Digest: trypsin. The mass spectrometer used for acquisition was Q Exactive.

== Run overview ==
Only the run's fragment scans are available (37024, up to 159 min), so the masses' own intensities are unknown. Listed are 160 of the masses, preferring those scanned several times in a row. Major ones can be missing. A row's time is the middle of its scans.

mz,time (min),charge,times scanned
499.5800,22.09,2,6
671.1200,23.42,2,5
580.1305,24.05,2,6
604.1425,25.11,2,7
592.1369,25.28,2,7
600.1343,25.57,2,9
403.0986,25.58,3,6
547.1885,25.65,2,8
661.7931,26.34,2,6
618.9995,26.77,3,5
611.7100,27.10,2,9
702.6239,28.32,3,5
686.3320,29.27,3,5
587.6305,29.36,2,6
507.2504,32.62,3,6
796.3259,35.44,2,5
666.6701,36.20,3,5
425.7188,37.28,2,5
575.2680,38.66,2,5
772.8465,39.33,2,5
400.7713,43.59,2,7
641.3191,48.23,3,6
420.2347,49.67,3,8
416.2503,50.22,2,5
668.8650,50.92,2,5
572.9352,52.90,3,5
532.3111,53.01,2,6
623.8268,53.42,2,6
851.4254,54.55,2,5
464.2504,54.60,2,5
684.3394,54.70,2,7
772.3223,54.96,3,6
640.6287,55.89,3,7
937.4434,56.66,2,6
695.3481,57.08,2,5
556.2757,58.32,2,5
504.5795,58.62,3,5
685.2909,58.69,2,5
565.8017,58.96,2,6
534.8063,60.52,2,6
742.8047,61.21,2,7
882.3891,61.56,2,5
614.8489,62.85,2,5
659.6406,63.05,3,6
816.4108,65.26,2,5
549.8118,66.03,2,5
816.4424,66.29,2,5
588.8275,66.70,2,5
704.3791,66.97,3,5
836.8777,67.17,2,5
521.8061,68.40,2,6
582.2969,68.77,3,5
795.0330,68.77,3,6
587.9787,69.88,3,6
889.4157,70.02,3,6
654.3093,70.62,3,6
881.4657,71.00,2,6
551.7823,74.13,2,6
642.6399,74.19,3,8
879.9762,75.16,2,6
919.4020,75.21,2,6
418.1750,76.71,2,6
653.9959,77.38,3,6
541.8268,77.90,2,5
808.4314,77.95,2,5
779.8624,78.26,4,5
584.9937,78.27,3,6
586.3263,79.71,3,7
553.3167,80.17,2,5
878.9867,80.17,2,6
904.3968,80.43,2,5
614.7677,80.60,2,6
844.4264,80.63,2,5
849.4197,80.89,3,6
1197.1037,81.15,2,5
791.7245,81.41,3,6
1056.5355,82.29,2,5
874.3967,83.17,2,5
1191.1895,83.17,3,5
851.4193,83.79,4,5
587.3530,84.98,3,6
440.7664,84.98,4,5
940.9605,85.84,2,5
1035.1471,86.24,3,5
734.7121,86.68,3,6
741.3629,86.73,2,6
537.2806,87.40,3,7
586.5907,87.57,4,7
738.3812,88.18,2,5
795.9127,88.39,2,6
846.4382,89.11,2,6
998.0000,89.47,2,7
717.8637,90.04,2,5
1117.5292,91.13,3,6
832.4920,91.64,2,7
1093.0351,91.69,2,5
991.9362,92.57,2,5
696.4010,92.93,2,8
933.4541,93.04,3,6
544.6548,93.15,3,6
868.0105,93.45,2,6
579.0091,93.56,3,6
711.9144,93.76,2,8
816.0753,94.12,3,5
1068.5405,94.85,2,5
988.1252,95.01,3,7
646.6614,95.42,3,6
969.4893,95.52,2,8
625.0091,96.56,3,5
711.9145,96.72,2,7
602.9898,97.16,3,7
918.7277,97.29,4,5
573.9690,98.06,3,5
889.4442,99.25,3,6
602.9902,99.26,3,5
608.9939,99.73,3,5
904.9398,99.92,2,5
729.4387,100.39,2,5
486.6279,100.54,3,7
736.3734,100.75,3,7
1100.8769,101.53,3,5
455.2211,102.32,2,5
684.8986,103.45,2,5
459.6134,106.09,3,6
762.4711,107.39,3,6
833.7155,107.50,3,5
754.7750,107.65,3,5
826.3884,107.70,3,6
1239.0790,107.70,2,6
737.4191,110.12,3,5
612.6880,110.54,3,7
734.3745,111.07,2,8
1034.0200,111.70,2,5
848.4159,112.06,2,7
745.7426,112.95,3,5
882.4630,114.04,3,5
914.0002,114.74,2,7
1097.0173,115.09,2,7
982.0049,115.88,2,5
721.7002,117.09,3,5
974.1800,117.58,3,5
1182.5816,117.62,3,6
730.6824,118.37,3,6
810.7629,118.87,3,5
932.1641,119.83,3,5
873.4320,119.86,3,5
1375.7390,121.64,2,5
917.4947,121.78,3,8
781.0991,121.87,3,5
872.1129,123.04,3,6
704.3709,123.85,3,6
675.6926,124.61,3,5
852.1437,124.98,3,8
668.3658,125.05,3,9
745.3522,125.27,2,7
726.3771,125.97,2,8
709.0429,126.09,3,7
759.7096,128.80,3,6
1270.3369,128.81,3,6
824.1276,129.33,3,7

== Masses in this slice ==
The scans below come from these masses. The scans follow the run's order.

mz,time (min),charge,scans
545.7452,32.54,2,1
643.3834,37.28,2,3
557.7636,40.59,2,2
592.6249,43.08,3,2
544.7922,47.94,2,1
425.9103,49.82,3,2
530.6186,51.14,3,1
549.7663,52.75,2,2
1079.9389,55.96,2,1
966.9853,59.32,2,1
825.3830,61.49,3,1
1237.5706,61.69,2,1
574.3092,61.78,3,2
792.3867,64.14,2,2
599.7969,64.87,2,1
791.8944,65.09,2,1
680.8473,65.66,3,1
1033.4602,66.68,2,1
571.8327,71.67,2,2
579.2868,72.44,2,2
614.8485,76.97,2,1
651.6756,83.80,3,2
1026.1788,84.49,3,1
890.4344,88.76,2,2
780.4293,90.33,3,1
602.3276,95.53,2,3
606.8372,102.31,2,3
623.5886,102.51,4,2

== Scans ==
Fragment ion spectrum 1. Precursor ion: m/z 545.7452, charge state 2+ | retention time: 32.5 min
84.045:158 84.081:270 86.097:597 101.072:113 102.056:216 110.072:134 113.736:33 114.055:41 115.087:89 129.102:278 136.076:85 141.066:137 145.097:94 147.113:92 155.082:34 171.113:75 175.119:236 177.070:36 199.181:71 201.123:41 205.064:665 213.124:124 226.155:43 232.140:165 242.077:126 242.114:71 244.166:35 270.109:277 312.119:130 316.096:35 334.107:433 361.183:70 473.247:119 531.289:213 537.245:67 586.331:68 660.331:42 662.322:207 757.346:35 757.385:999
Proposed peptide: M(+15.99)GEPEGLEGR (prob. 99%)
Peak identities:
Imm-E-18 84.045
Imm-L/I 86.097
Imm-E 102.056
b2-64 141.066
int. GL 171.113
y1 175.119
a2 177.070
b2 205.064
y2 232.140
b3-64 270.109
b3-18 316.096
b3 334.107
y3 361.183
y5 531.289
y6 660.331
y7 757.385

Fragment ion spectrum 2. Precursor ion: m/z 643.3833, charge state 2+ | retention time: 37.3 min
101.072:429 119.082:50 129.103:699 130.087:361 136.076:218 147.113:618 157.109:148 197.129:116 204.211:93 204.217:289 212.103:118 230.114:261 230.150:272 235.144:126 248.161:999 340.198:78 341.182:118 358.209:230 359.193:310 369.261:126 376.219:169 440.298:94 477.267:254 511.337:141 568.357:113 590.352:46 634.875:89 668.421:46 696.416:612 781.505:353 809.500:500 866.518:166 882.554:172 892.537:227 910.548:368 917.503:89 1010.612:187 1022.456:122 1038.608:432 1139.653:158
Proposed peptide: RLVAAGQLTQTK (prob. 99%)
Peak identities:
Imm-Q 101.072
y1-18 129.103
y1-17 130.087
y1 147.113
int. TQ-18 212.103
int. TQ 230.114
y2-18 230.150
y2 248.161
b7-17^2 340.198
y3-18 358.209
y3-17 359.193
b3 369.261
y3 376.219
b4 440.298
y4 477.267
b5 511.337
b6 568.357
y5 590.352
prec-17^2 634.875
a7 668.421
b7 696.416
a8 781.505
b8 809.500
a9 882.554
b9-18 892.537
b9 910.548
y9 917.503
a10 1010.612
b10 1038.608
b11 1139.653

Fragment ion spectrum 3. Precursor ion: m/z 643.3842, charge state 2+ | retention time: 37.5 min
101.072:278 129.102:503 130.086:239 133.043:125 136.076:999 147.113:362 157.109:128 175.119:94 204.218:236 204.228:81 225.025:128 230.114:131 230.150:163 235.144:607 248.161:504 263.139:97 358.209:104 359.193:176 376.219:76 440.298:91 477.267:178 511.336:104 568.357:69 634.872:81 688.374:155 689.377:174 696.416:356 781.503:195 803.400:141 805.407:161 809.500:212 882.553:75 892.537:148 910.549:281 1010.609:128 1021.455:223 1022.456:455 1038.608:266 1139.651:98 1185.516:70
Same precursor as scan 2 and at about the same time. Recurring here: scan 2's b8, b9, b10, b11, y1, y2, y3 and y4.
Proposed peptide: RLVAAGQLTQTK (prob. 99%)
Peak identities:
Imm-Q 101.072
y1-18 129.102
y1-17 130.086
y1 147.113
int. TQ 230.114
y2-18 230.150
y2 248.161
y3-18 358.209
y3-17 359.193
y3 376.219
b4 440.298
y4 477.267
b5 511.336
b6 568.357
prec-17^2 634.872
b7 696.416
a8 781.503
b8 809.500
a9 882.553
b9-18 892.537
b9 910.549
a10 1010.609
b10 1038.608
b11 1139.651

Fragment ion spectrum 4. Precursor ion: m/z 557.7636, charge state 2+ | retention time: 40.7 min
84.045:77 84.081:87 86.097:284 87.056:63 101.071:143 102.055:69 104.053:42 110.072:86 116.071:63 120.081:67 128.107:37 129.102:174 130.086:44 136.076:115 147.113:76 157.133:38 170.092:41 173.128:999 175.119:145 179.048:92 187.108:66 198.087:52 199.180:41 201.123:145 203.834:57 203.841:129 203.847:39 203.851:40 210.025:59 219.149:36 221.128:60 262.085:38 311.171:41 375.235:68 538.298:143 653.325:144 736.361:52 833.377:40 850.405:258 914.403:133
Proposed peptide: TVNM(+15.99)DYSLR (prob. 99%)
Peak identities:
Imm-L/I 86.097
Imm-N 87.056
Imm-M 104.053
Imm-Y 136.076
a2 173.128
y1 175.119
b2 201.123
int. NM(+15.99) 262.085
y3 375.235
y4 538.298
y5 653.325
y6-64 736.361
y7-64 850.405
y7 914.403

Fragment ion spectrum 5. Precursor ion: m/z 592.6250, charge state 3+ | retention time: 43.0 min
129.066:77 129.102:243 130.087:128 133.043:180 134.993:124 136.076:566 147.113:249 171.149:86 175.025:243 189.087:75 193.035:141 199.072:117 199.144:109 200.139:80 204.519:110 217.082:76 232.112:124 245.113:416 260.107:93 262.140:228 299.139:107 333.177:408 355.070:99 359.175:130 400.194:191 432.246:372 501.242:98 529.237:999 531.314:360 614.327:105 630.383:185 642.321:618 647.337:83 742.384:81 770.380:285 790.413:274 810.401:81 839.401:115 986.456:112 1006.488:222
Proposed peptide: RNEELQSEC(+57.02)VVVADK (prob. 99%)
Peak identities:
y1-18 129.102
y1-17 130.087
Imm-C(cam) 133.043
y1 147.113
int. VV-28 171.149
int. SE-28 189.087
int. SE-18 199.072
int. VV 199.144
int. SE 217.082
int. C(+57.02)V-28 232.112
y2-17 245.113
int. C(+57.02)V 260.107
y2 262.140
y3 333.177
int. C(+57.02)VV 359.175
b3 400.194
y4 432.246
a4 501.242
b4 529.237
y5 531.314
a5 614.327
y6 630.383
b5 642.321
a6 742.384
b6 770.380
y7 790.413
b7-18 839.401
b8 986.456
y9 1006.488

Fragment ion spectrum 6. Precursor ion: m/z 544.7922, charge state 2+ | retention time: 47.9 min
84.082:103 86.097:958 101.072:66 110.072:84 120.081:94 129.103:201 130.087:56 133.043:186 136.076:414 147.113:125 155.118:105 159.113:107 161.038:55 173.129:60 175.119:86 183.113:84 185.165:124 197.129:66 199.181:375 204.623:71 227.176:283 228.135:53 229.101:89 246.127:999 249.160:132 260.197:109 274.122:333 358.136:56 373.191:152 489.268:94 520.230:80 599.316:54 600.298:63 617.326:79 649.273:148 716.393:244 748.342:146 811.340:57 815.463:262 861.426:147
Proposed peptide: C(+57.02)LVVQNDLK (prob. 99%)
Peak identities:
Imm-K-17 84.082
Imm-L/I 86.097
Imm-Q 101.072
y1-18 129.103
y1-17 130.087
a1 133.043
y1 147.113
int. VQ 228.135
a2 246.127
y2 260.197
b2 274.122
int. QND 358.136
b3 373.191
y4 489.268
y5-18 599.316
y5-17 600.298
y5 617.326
y6 716.393
y7 815.463

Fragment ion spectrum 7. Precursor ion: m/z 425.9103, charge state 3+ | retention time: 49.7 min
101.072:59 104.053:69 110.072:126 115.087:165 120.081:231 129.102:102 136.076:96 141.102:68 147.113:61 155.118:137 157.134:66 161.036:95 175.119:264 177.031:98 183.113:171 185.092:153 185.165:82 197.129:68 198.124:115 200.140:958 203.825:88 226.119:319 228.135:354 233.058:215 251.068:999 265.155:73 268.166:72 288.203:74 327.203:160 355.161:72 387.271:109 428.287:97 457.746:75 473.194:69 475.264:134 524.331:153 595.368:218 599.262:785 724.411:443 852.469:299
Proposed peptide: NLVPQEAHVLR (prob. 99%)
Peak identities:
Imm-Q 101.072
Imm-H 110.072
y1 175.119
int. VP 197.129
int. PQ-28 198.124
a2 200.140
int. PQ 226.119
b2 228.135
y2 288.203
b3 327.203
int. PQE 355.161
y3 387.271
y8^2 475.264
y4 524.331
y5 595.368
y6 724.411
y7 852.469

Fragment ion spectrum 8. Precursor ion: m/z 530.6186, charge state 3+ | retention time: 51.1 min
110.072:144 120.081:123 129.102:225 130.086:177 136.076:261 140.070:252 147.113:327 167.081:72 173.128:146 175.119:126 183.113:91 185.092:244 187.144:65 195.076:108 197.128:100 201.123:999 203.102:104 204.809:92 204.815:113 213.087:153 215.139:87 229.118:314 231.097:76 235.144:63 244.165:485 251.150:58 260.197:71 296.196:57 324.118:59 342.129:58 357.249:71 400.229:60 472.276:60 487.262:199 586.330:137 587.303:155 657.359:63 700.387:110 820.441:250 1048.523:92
Proposed peptide: DLLTVNNPHVSPQR (prob. 99%)
Peak identities:
Imm-H 110.072
y1 175.119
a2 201.123
b2 229.118
y3 400.229
y4 487.262
y5 586.330
b11-17^2 587.303
y7 820.441
y9 1048.523

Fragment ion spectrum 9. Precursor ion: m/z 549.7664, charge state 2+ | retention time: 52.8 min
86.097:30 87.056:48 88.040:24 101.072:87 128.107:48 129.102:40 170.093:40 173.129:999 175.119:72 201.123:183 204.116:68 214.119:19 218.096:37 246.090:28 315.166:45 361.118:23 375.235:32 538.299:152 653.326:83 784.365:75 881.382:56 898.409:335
Compared with scan 4, this peptide measures about 15.99 Da lighter. The peaks in common include scan 4's b2, y1, y3, y4 and y5. Shifted by that mass: scan 4's y7 to 898.409.
Proposed peptide: TVNMDYSLR (prob. 99%)
Peak identities:
Imm-L/I 86.097
Imm-N 87.056
Imm-D 88.040
a2 173.129
y1 175.119
b2 201.123
int. VN 214.119
int. NM-28 218.096
int. NM 246.090
b3 315.166
int. NMD 361.118
y3 375.235
y4 538.299
y5 653.326
y6 784.365
y7-17 881.382
y7 898.409

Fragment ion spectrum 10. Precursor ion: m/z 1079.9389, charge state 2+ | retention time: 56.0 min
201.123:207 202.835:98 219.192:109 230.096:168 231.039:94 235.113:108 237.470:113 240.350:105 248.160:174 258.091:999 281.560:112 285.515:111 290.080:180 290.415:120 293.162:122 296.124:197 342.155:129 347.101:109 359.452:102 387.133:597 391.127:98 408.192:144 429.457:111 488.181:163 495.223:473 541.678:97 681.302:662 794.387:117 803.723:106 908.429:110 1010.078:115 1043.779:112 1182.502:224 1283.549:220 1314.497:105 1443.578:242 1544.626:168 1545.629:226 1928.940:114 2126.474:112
Proposed peptide: VEPC(+57.02)ETC(+57.02)TC(+57.02)NGGLWSC(+57.02)TK (prob. 99%)
Peak identities:
a2 201.123
y2 248.160
int. EPC(+57.02) 387.133
int. C(+57.02)ET 391.127
y3 408.192
int. PC(+57.02)ET 488.181
y4 495.223
y5 681.302
y6 794.387
y8 908.429
y10 1182.502
y11 1283.549
y12 1443.578
y13 1544.626
y13 iso1 1545.629

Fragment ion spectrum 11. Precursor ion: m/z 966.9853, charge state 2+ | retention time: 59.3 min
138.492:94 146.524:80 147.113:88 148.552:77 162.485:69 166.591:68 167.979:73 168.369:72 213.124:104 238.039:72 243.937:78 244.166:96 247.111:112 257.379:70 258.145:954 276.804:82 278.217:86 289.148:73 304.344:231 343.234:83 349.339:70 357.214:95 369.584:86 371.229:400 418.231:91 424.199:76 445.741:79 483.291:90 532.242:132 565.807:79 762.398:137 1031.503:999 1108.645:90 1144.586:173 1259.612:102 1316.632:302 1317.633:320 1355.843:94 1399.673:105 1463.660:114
Proposed peptide: TGVIVM(+15.99)GDLPGDASVSSSPK (prob. 99%)
Peak identities:
y1 147.113
y2 244.166
int. VM(+15.99) 247.111
b3 258.145
a4 343.234
b4 371.229
y4 418.231
y8 762.398
y11 1031.503
y12 1144.586
y13 1259.612
y14 1316.632
y14 iso1 1317.633
y15-64 1399.673
y15 1463.660

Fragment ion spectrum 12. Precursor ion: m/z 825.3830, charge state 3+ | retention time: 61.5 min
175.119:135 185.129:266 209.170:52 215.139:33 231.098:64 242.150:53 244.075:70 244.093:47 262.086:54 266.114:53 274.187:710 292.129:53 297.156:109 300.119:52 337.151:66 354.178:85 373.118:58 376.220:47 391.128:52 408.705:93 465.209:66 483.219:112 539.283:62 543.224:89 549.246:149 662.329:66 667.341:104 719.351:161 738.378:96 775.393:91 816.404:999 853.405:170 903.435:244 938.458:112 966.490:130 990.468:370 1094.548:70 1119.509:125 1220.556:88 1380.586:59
Proposed peptide: AIEGPAQADIQC(+57.02)TESSPGIC(+57.02)DVR (prob. 99%)
Peak identities:
y1 175.119
b2 185.129
int. TE 231.098
int. IQ 242.150
int. C(+57.02)T-18 244.075
int. C(+57.02)T 262.086
y2 274.187
int. PAQ 297.156
int. GPAQ 354.178
int. C(+57.02)TE-18 373.118
int. C(+57.02)TE 391.128
y7^2 408.705
int. PAQAD 483.219
b6 539.283
int. PGIC(+57.02)D 543.224
y4 549.246
y5 662.329
b7 667.341
y6 719.351
b8 738.378
y7 816.404
b9 853.405
y8 903.435
b10 966.490
y9 990.468
b11 1094.548
y10 1119.509
y11 1220.556
y12 1380.586

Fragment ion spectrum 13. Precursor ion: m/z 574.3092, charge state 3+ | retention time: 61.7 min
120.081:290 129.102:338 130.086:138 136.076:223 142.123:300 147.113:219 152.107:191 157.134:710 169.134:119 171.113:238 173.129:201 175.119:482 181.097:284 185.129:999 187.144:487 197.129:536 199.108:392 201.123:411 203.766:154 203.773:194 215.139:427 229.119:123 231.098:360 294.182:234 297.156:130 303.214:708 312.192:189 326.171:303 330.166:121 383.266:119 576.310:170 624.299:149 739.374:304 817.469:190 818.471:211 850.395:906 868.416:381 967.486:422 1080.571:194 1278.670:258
Proposed peptide: LTEVPTIVEYGTDKR (prob. 99%)
Peak identities:
Imm-Y 136.076
int. PT-28 171.113
y1 175.119
int. PT-18 181.097
a2 187.144
b2-18 197.129
int. PT 199.108
int. EV-28 201.123
b2 215.139
int. EV 229.119
int. TE 231.098
int. PTI-18 294.182
y2 303.214
int. PTI 312.192
b3-18 326.171
int. TEV 330.166
y5 576.310
y6 739.374
y7 868.416
y8 967.486
y9 1080.571
y11 1278.670

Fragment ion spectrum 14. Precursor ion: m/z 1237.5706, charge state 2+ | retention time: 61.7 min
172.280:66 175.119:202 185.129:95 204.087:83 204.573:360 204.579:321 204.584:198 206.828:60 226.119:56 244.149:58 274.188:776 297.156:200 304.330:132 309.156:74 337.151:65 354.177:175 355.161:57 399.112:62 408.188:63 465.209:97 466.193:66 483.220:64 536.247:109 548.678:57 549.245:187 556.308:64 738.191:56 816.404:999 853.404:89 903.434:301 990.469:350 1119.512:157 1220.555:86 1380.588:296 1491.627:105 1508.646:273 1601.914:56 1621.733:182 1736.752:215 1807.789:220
The same neutral mass as scan 12, in a different charge state and at about the same time. Shared peaks include scan 12's y2, y4, y7, y8, y9, y10, y11 and y12.
Proposed peptide: AIEGPAQADIQC(+57.02)TESSPGIC(+57.02)DVR (prob. 99%)
Peak identities:
y1 175.119
b2 185.129
int. GPA 226.119
y2 274.188
int. PAQ 297.156
int. GPAQ 354.177
int. EGPA 355.161
int. PAQAD 483.220
y4 549.245
y7 816.404
b9 853.404
y8 903.434
y9 990.469
y10 1119.512
y11 1220.555
y12 1380.588
y13-17 1491.627
y13 1508.646
y14 1621.733
y15 1736.752
y16 1807.789

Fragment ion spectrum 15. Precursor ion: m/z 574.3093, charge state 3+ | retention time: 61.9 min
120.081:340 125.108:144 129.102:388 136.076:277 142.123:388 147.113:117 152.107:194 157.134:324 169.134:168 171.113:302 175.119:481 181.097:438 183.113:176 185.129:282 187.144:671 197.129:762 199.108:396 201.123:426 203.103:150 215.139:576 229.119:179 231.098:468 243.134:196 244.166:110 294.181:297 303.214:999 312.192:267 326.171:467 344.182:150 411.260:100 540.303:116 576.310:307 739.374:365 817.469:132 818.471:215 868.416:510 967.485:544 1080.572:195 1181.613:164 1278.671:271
Same precursor as scan 13 and at about the same time. Recurring here: that scan's y1, y2, y5, y6, y7, y8, y9 and y11.
Proposed peptide: LTEVPTIVEYGTDKR (prob. 99%)
Peak identities:
Imm-Y 136.076
int. PT-28 171.113
y1 175.119
int. PT-18 181.097
a2 187.144
b2-18 197.129
int. PT 199.108
int. EV-28 201.123
int. TE-28 203.103
b2 215.139
int. EV 229.119
int. TE 231.098
int. PTI-18 294.181
y2 303.214
int. PTI 312.192
b3-18 326.171
b3 344.182
int. VPTI 411.260
b5 540.303
y5 576.310
y6 739.374
y7 868.416
y8 967.485
y9 1080.572
y10 1181.613
y11 1278.671

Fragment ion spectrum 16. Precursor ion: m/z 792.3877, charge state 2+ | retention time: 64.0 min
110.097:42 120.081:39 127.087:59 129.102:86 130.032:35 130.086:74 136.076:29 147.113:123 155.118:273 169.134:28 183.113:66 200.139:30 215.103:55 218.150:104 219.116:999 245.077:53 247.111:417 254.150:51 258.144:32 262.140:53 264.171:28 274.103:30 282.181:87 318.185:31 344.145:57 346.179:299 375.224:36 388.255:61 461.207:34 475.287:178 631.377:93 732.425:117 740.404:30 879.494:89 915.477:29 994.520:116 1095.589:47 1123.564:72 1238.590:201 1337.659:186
Proposed peptide: not identified

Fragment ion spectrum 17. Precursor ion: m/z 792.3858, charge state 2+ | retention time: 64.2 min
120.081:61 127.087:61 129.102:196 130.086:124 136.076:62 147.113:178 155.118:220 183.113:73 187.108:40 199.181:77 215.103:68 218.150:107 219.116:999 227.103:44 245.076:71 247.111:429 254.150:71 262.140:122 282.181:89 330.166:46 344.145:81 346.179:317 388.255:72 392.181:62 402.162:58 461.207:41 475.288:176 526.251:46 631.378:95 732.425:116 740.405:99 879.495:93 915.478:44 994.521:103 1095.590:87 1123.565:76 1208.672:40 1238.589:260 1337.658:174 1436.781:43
Proposed peptide: no confident match

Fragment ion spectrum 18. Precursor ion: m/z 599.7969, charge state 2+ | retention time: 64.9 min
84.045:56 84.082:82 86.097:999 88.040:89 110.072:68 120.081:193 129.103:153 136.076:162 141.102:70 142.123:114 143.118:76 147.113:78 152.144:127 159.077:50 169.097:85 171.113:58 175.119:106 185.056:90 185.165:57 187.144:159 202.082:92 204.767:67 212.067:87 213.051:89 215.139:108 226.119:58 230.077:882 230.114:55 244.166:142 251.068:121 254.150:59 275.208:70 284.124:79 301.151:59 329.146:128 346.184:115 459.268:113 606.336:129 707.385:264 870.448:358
Proposed peptide: no confident match

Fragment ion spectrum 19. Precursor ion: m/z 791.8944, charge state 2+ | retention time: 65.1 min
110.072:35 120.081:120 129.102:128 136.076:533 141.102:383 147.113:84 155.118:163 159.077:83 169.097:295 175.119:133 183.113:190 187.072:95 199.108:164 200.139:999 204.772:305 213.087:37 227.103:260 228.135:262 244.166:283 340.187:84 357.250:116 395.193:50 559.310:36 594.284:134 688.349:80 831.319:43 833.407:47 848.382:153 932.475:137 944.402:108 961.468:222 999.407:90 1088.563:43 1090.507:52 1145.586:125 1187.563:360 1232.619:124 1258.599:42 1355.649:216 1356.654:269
Proposed peptide: no confident match

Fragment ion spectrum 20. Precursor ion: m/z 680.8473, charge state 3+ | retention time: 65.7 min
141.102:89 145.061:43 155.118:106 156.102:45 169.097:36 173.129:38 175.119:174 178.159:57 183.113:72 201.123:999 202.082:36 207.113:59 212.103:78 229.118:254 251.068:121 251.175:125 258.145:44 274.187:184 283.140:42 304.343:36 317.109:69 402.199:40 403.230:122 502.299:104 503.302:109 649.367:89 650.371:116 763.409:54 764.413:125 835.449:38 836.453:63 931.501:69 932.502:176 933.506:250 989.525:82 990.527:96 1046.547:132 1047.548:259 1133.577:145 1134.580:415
Proposed peptide: no confident match

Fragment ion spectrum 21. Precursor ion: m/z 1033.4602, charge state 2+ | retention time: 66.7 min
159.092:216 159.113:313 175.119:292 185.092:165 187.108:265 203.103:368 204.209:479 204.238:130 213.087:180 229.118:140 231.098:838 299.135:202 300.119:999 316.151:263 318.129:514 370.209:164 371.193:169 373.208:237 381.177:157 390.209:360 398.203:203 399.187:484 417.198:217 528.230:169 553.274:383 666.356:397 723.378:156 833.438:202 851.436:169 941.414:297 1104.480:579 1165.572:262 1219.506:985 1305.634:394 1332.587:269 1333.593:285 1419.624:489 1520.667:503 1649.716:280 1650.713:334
Proposed peptide: TESVETSIDYC(+57.02)DIYSQR (prob. 99%)
Peak identities:
int. SV-28 159.113
y1 175.119
int. SV 187.108
a2 203.103
b2-18 213.087
int. VE 229.118
b2 231.098
b3-18 300.119
int. ESV 316.151
b3 318.129
y3 390.209
b4-18 399.187
b4 417.198
b5-18 528.230
y4 553.274
y5 666.356
y7 941.414
y8 1104.480
y9 1219.506
y10 1332.587
y10 iso1 1333.593
y11 1419.624
y12 1520.667
y13 1649.716
y13 iso1 1650.713

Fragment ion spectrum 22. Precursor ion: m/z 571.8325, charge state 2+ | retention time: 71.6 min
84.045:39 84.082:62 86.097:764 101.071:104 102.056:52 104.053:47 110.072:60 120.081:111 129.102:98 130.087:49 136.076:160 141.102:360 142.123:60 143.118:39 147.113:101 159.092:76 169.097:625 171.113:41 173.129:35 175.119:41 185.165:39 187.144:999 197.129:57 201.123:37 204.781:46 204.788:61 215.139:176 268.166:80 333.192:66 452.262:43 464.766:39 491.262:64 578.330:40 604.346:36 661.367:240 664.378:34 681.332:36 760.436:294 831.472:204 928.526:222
Proposed peptide: TIPAVGLGTWK (prob. 99%)
Peak identities:
Imm-K-17 84.082
Imm-L/I 86.097
y1-18 129.102
y1-17 130.087
int. PA-28 141.102
int. AV-28 143.118
y1 147.113
Imm-W 159.092
int. PA 169.097
int. AV 171.113
a2 187.144
b2-18 197.129
b2 215.139
int. PAV 268.166
y2 333.192
y9^2 464.766
y4 491.262
y5 604.346
y6 661.367
y7 760.436
y8 831.472
y9 928.526

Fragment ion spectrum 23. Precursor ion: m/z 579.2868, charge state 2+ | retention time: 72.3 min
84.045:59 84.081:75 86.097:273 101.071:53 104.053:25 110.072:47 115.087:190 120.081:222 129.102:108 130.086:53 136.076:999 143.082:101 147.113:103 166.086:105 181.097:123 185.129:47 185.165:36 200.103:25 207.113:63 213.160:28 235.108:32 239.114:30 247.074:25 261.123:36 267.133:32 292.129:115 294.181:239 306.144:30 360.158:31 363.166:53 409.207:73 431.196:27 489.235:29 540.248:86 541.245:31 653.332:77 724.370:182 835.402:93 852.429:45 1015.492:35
Proposed peptide: AAYQALMDFK (prob. 99%)
Peak identities:
Imm-Q-17 84.045
Imm-K-17 84.081
Imm-L/I 86.097
Imm-Q 101.071
Imm-M 104.053
a2 115.087
Imm-F 120.081
y1-18 129.102
y1-17 130.086
Imm-Y 136.076
b2 143.082
y1 147.113
int. AL 185.129
int. QA 200.103
int. AY-28 207.113
int. AY 235.108
int. MD 247.074
int. YQ 292.129
y2 294.181
b3 306.144
int. LMD 360.158
int. AYQ 363.166
y3 409.207
int. ALMD 431.196
y4 540.248
y5 653.332
y6 724.370
y7-17 835.402
y7 852.429
y8 1015.492

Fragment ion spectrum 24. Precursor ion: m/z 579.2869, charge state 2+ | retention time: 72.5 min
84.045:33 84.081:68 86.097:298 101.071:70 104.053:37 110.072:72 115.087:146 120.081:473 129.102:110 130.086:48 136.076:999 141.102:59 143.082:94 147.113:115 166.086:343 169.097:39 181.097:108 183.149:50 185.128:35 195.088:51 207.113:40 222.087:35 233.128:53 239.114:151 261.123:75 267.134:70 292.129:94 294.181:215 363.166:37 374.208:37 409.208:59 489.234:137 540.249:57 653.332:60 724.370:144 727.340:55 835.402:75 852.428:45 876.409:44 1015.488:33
Same precursor as scan 23 and at about the same time. The peaks in common include scan 23's y1, y2, y3, y4, y5, y6, y7 and y8.
Proposed peptide: AAYQALMDFK (prob. 99%)
Peak identities:
Imm-Q-17 84.045
Imm-K-17 84.081
Imm-L/I 86.097
Imm-Q 101.071
Imm-M 104.053
a2 115.087
Imm-F 120.081
y1-18 129.102
y1-17 130.086
Imm-Y 136.076
b2 143.082
y1 147.113
int. AL 185.128
int. YQ 292.129
y2 294.181
int. AYQ 363.166
y3 409.208
y4 540.249
y5 653.332
y6 724.370
y7-17 835.402
y7 852.428
y8 1015.488

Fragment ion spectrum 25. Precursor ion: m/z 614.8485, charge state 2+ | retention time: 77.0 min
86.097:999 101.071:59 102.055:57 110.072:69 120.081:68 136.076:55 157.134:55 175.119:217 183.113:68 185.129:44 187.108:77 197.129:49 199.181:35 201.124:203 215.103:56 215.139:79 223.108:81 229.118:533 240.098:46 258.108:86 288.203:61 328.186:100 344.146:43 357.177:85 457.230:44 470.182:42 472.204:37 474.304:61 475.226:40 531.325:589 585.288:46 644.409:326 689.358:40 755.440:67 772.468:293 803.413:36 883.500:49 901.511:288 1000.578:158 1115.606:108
Proposed peptide: IDVEQIGSVLR (prob. 99%)
Peak identities:
Imm-L/I 86.097
Imm-Q 101.071
Imm-E 102.055
y1 175.119
int. SV 187.108
a2 201.124
int. DV 215.103
b2 229.118
int. EQ-18 240.098
int. EQ 258.108
y2 288.203
b3 328.186
int. DVE 344.146
int. VEQ 357.177
b4 457.230
int. DVEQ 472.204
y4 474.304
y5 531.325
b5 585.288
y6 644.409
y7-17 755.440
y7 772.468
y8-18 883.500
y8 901.511
y9 1000.578
y10 1115.606

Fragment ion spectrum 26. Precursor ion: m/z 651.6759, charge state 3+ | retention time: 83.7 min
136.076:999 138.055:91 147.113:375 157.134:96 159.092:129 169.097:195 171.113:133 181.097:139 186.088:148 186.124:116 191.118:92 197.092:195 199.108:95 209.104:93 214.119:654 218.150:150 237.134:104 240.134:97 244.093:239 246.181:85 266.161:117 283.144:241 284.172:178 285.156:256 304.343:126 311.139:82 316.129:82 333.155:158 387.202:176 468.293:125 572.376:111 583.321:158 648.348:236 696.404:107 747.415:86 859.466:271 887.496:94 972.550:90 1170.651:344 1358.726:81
Proposed peptide: VNAFYSTPTIYLDALHK (prob. 99%)
Peak identities:
Imm-Y 136.076
y1 147.113
int. TP-28 171.113
int. TP-18 181.097
int. NA 186.088
a2 186.124
b2-17 197.092
int. TP 199.108
b2 214.119
y2-18 266.161
int. FY-28 283.144
y2 284.172
b3 285.156
int. FY 311.139
int. NAF 333.155
y4 468.293
y5 583.321
y6 696.404
y7 859.466
y8 972.550
y10 1170.651
y12 1358.726

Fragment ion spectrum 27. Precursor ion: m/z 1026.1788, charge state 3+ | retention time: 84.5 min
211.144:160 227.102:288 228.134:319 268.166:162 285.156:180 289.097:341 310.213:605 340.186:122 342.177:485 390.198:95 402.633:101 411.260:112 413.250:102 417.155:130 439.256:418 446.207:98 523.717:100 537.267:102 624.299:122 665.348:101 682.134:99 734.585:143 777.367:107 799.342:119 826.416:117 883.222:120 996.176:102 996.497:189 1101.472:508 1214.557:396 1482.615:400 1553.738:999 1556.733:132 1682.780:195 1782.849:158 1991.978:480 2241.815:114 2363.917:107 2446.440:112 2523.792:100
Proposed peptide: ATIC(+57.02)QQNGLVPIVEPEILC(+57.02)DGNHTLER (prob. 90%)
Peak identities:
b3-18 268.166
int. NGL 285.156
int. LVP 310.213
int. PEI 340.186
int. C(+57.02)QQ 417.155
int. PIVE 439.256
b4 446.207
int. PIVEPE 665.348
y13^2 777.367
b7-17 799.342
y7 826.416
y17^2 996.497
y9 1101.472
y10 1214.557
y13 1553.738
y14 1682.780
y17 1991.978

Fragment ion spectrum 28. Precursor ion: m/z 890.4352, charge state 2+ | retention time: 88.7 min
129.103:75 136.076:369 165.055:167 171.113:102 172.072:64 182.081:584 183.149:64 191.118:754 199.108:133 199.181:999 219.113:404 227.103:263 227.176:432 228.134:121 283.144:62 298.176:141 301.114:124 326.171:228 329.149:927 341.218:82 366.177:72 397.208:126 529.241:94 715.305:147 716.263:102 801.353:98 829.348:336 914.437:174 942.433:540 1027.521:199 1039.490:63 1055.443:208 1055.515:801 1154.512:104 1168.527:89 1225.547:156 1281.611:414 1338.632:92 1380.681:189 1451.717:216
Proposed peptide: ILNGEYDHLPEVAFY (prob. 99%)
Peak identities:
Imm-Y 136.076
int. VA 171.113
int. NG 172.072
y1 182.081
int. AF-28 191.118
int. PE-28 199.108
a2 199.181
int. AF 219.113
int. PE 227.103
b2 227.176
int. LN 228.134
int. NGE 301.114
int. PEV 326.171
y2 329.149
b3 341.218
int. DHL 366.177
int. PEVA 397.208
int. YDHL 529.241
a8 914.437
b8 942.433
a9 1027.521
b9 1055.515
b11 1281.611
b12 1380.681
b13 1451.717

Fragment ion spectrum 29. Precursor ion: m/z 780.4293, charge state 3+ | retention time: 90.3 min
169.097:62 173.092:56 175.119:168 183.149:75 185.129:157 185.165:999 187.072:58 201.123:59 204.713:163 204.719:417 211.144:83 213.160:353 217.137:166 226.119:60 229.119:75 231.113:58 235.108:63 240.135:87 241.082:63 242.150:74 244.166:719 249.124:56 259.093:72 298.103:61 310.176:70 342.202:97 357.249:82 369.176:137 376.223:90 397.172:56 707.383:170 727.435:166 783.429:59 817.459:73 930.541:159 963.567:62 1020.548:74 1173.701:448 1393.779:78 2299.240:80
Proposed peptide: LVEEGVFTAGYPLHVGLAELPK (prob. 90%)
Peak identities:
int. TA 173.092
int. PL-28 183.149
int. LA 185.129
a2 185.165
int. EG 187.072
int. VE-28 201.123
int. PL 211.144
b2 213.160
int. VE 229.119
int. FT-18 231.113
int. EE-18 241.082
int. GLA 242.150
y2 244.166
int. FT 249.124
int. EE 259.093
b3 342.202
y3 357.249
y7 727.435
y9 963.567
y11 1173.701
y13 1393.779

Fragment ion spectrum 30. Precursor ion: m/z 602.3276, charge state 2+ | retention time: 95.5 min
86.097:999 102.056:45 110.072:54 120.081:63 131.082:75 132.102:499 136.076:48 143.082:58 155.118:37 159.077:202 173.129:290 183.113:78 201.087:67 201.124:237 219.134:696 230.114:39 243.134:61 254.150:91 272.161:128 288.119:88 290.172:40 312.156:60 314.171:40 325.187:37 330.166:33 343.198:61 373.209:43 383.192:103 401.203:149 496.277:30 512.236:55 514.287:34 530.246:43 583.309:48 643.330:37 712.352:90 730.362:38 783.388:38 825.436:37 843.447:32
Proposed peptide: LSAEIESLAASL (prob. 99%)
Peak identities:
Imm-L/I 86.097
Imm-E 102.056
int. SA-28 131.082
y1 132.102
int. AA 143.082
int. SA 159.077
a2 173.129
b2-18 183.113
int. AE 201.087
b2 201.124
y2 219.134
int. AAS 230.114
int. EI 243.134
b3-18 254.150
b3 272.161
int. SAE 288.119
y3 290.172
int. IES-18 312.156
int. AEI 314.171
int. IES 330.166
y4-18 343.198
a4 373.209
b4-18 383.192
b4 401.203
b5-18 496.277
b5 514.287
b6 643.330
b7-18 712.352
b7 730.362
b8-18 825.436
b8 843.447

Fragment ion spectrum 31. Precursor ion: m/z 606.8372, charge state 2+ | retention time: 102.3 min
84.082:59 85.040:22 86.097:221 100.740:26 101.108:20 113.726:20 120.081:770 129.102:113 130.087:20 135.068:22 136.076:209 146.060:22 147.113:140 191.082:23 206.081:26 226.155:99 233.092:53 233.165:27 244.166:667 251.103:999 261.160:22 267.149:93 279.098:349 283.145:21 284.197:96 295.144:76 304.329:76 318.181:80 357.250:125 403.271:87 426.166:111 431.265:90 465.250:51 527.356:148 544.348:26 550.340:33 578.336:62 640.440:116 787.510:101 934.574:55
Proposed peptide: DYFFLGIIPK (prob. 99%)
Peak identities:
Imm-K-17 84.082
Imm-L/I 86.097
Imm-K 101.108
Imm-F 120.081
y1-18 129.102
y1-17 130.087
Imm-Y 136.076
y1 147.113
y2-18 226.155
int. FL-28 233.165
y2 244.166
a2 251.103
int. FL 261.160
int. FF-28 267.149
b2 279.098
int. LGI 284.197
int. FF 295.144
int. FLG 318.181
y3 357.250
b3 426.166
int. FLGI 431.265
int. FFLG 465.250
y5 527.356
y6 640.440
y7 787.510
y8 934.574

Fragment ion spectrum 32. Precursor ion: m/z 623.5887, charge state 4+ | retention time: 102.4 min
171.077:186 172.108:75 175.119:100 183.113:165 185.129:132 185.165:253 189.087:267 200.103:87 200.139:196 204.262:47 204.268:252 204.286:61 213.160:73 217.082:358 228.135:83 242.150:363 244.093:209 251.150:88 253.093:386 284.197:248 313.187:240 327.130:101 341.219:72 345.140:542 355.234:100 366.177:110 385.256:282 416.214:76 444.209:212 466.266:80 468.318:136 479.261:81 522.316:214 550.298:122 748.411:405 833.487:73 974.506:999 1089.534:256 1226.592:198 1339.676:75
Proposed peptide: TDQVIQALVALIHDPEPEHPLR (prob. 99%)
Peak identities:
int. QA-28 172.108
y1 175.119
int. AL 185.129
int. VI-28 185.165
a2 189.087
int. QA 200.103
int. QV-28 200.139
int. VI 213.160
b2 217.082
int. QV 228.135
int. IQ 242.150
int. DQ 244.093
int. IH 251.150
int. HD 253.093
int. ALV 284.197
int. IQA 313.187
b3-18 327.130
int. QVI 341.219
b3 345.140
int. ALVA 355.234
int. IHD 366.177
y3 385.256
a4 416.214
b4 444.209
int. LIHD 479.261
y4 522.316
y6 748.411
y8 974.506
y9 1089.534
y10 1226.592
y11 1339.676

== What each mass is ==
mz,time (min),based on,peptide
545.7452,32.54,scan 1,M(+15.99)GEPEGLEGR
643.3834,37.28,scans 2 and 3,RLVAAGQLTQTK
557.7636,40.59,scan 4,TVNM(+15.99)DYSLR
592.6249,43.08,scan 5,RNEELQSEC(+57.02)VVVADK
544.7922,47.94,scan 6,C(+57.02)LVVQNDLK
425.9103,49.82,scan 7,NLVPQEAHVLR
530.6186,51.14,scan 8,DLLTVNNPHVSPQR
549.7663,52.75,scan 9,TVNMDYSLR
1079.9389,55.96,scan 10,VEPC(+57.02)ETC(+57.02)TC(+57.02)NGGLWSC(+57.02)TK
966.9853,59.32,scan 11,TGVIVM(+15.99)GDLPGDASVSSSPK
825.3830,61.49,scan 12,AIEGPAQADIQC(+57.02)TESSPGIC(+57.02)DVR
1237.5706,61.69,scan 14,AIEGPAQADIQC(+57.02)TESSPGIC(+57.02)DVR
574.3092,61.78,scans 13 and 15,LTEVPTIVEYGTDKR
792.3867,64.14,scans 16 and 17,unknown
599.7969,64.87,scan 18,unknown
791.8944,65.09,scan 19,unknown
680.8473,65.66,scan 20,unknown
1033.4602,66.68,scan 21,TESVETSIDYC(+57.02)DIYSQR
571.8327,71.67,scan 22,TIPAVGLGTWK
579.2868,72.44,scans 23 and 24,AAYQALMDFK
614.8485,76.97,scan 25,IDVEQIGSVLR
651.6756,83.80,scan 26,VNAFYSTPTIYLDALHK
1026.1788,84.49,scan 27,ATIC(+57.02)QQNGLVPIVEPEILC(+57.02)DGNHTLER
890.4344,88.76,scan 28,ILNGEYDHLPEVAFY
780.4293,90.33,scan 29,LVEEGVFTAGYPLHVGLAELPK
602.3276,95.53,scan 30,LSAEIESLAASL
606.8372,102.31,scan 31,DYFFLGIIPK
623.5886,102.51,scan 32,TDQVIQALVALIHDPEPEHPLR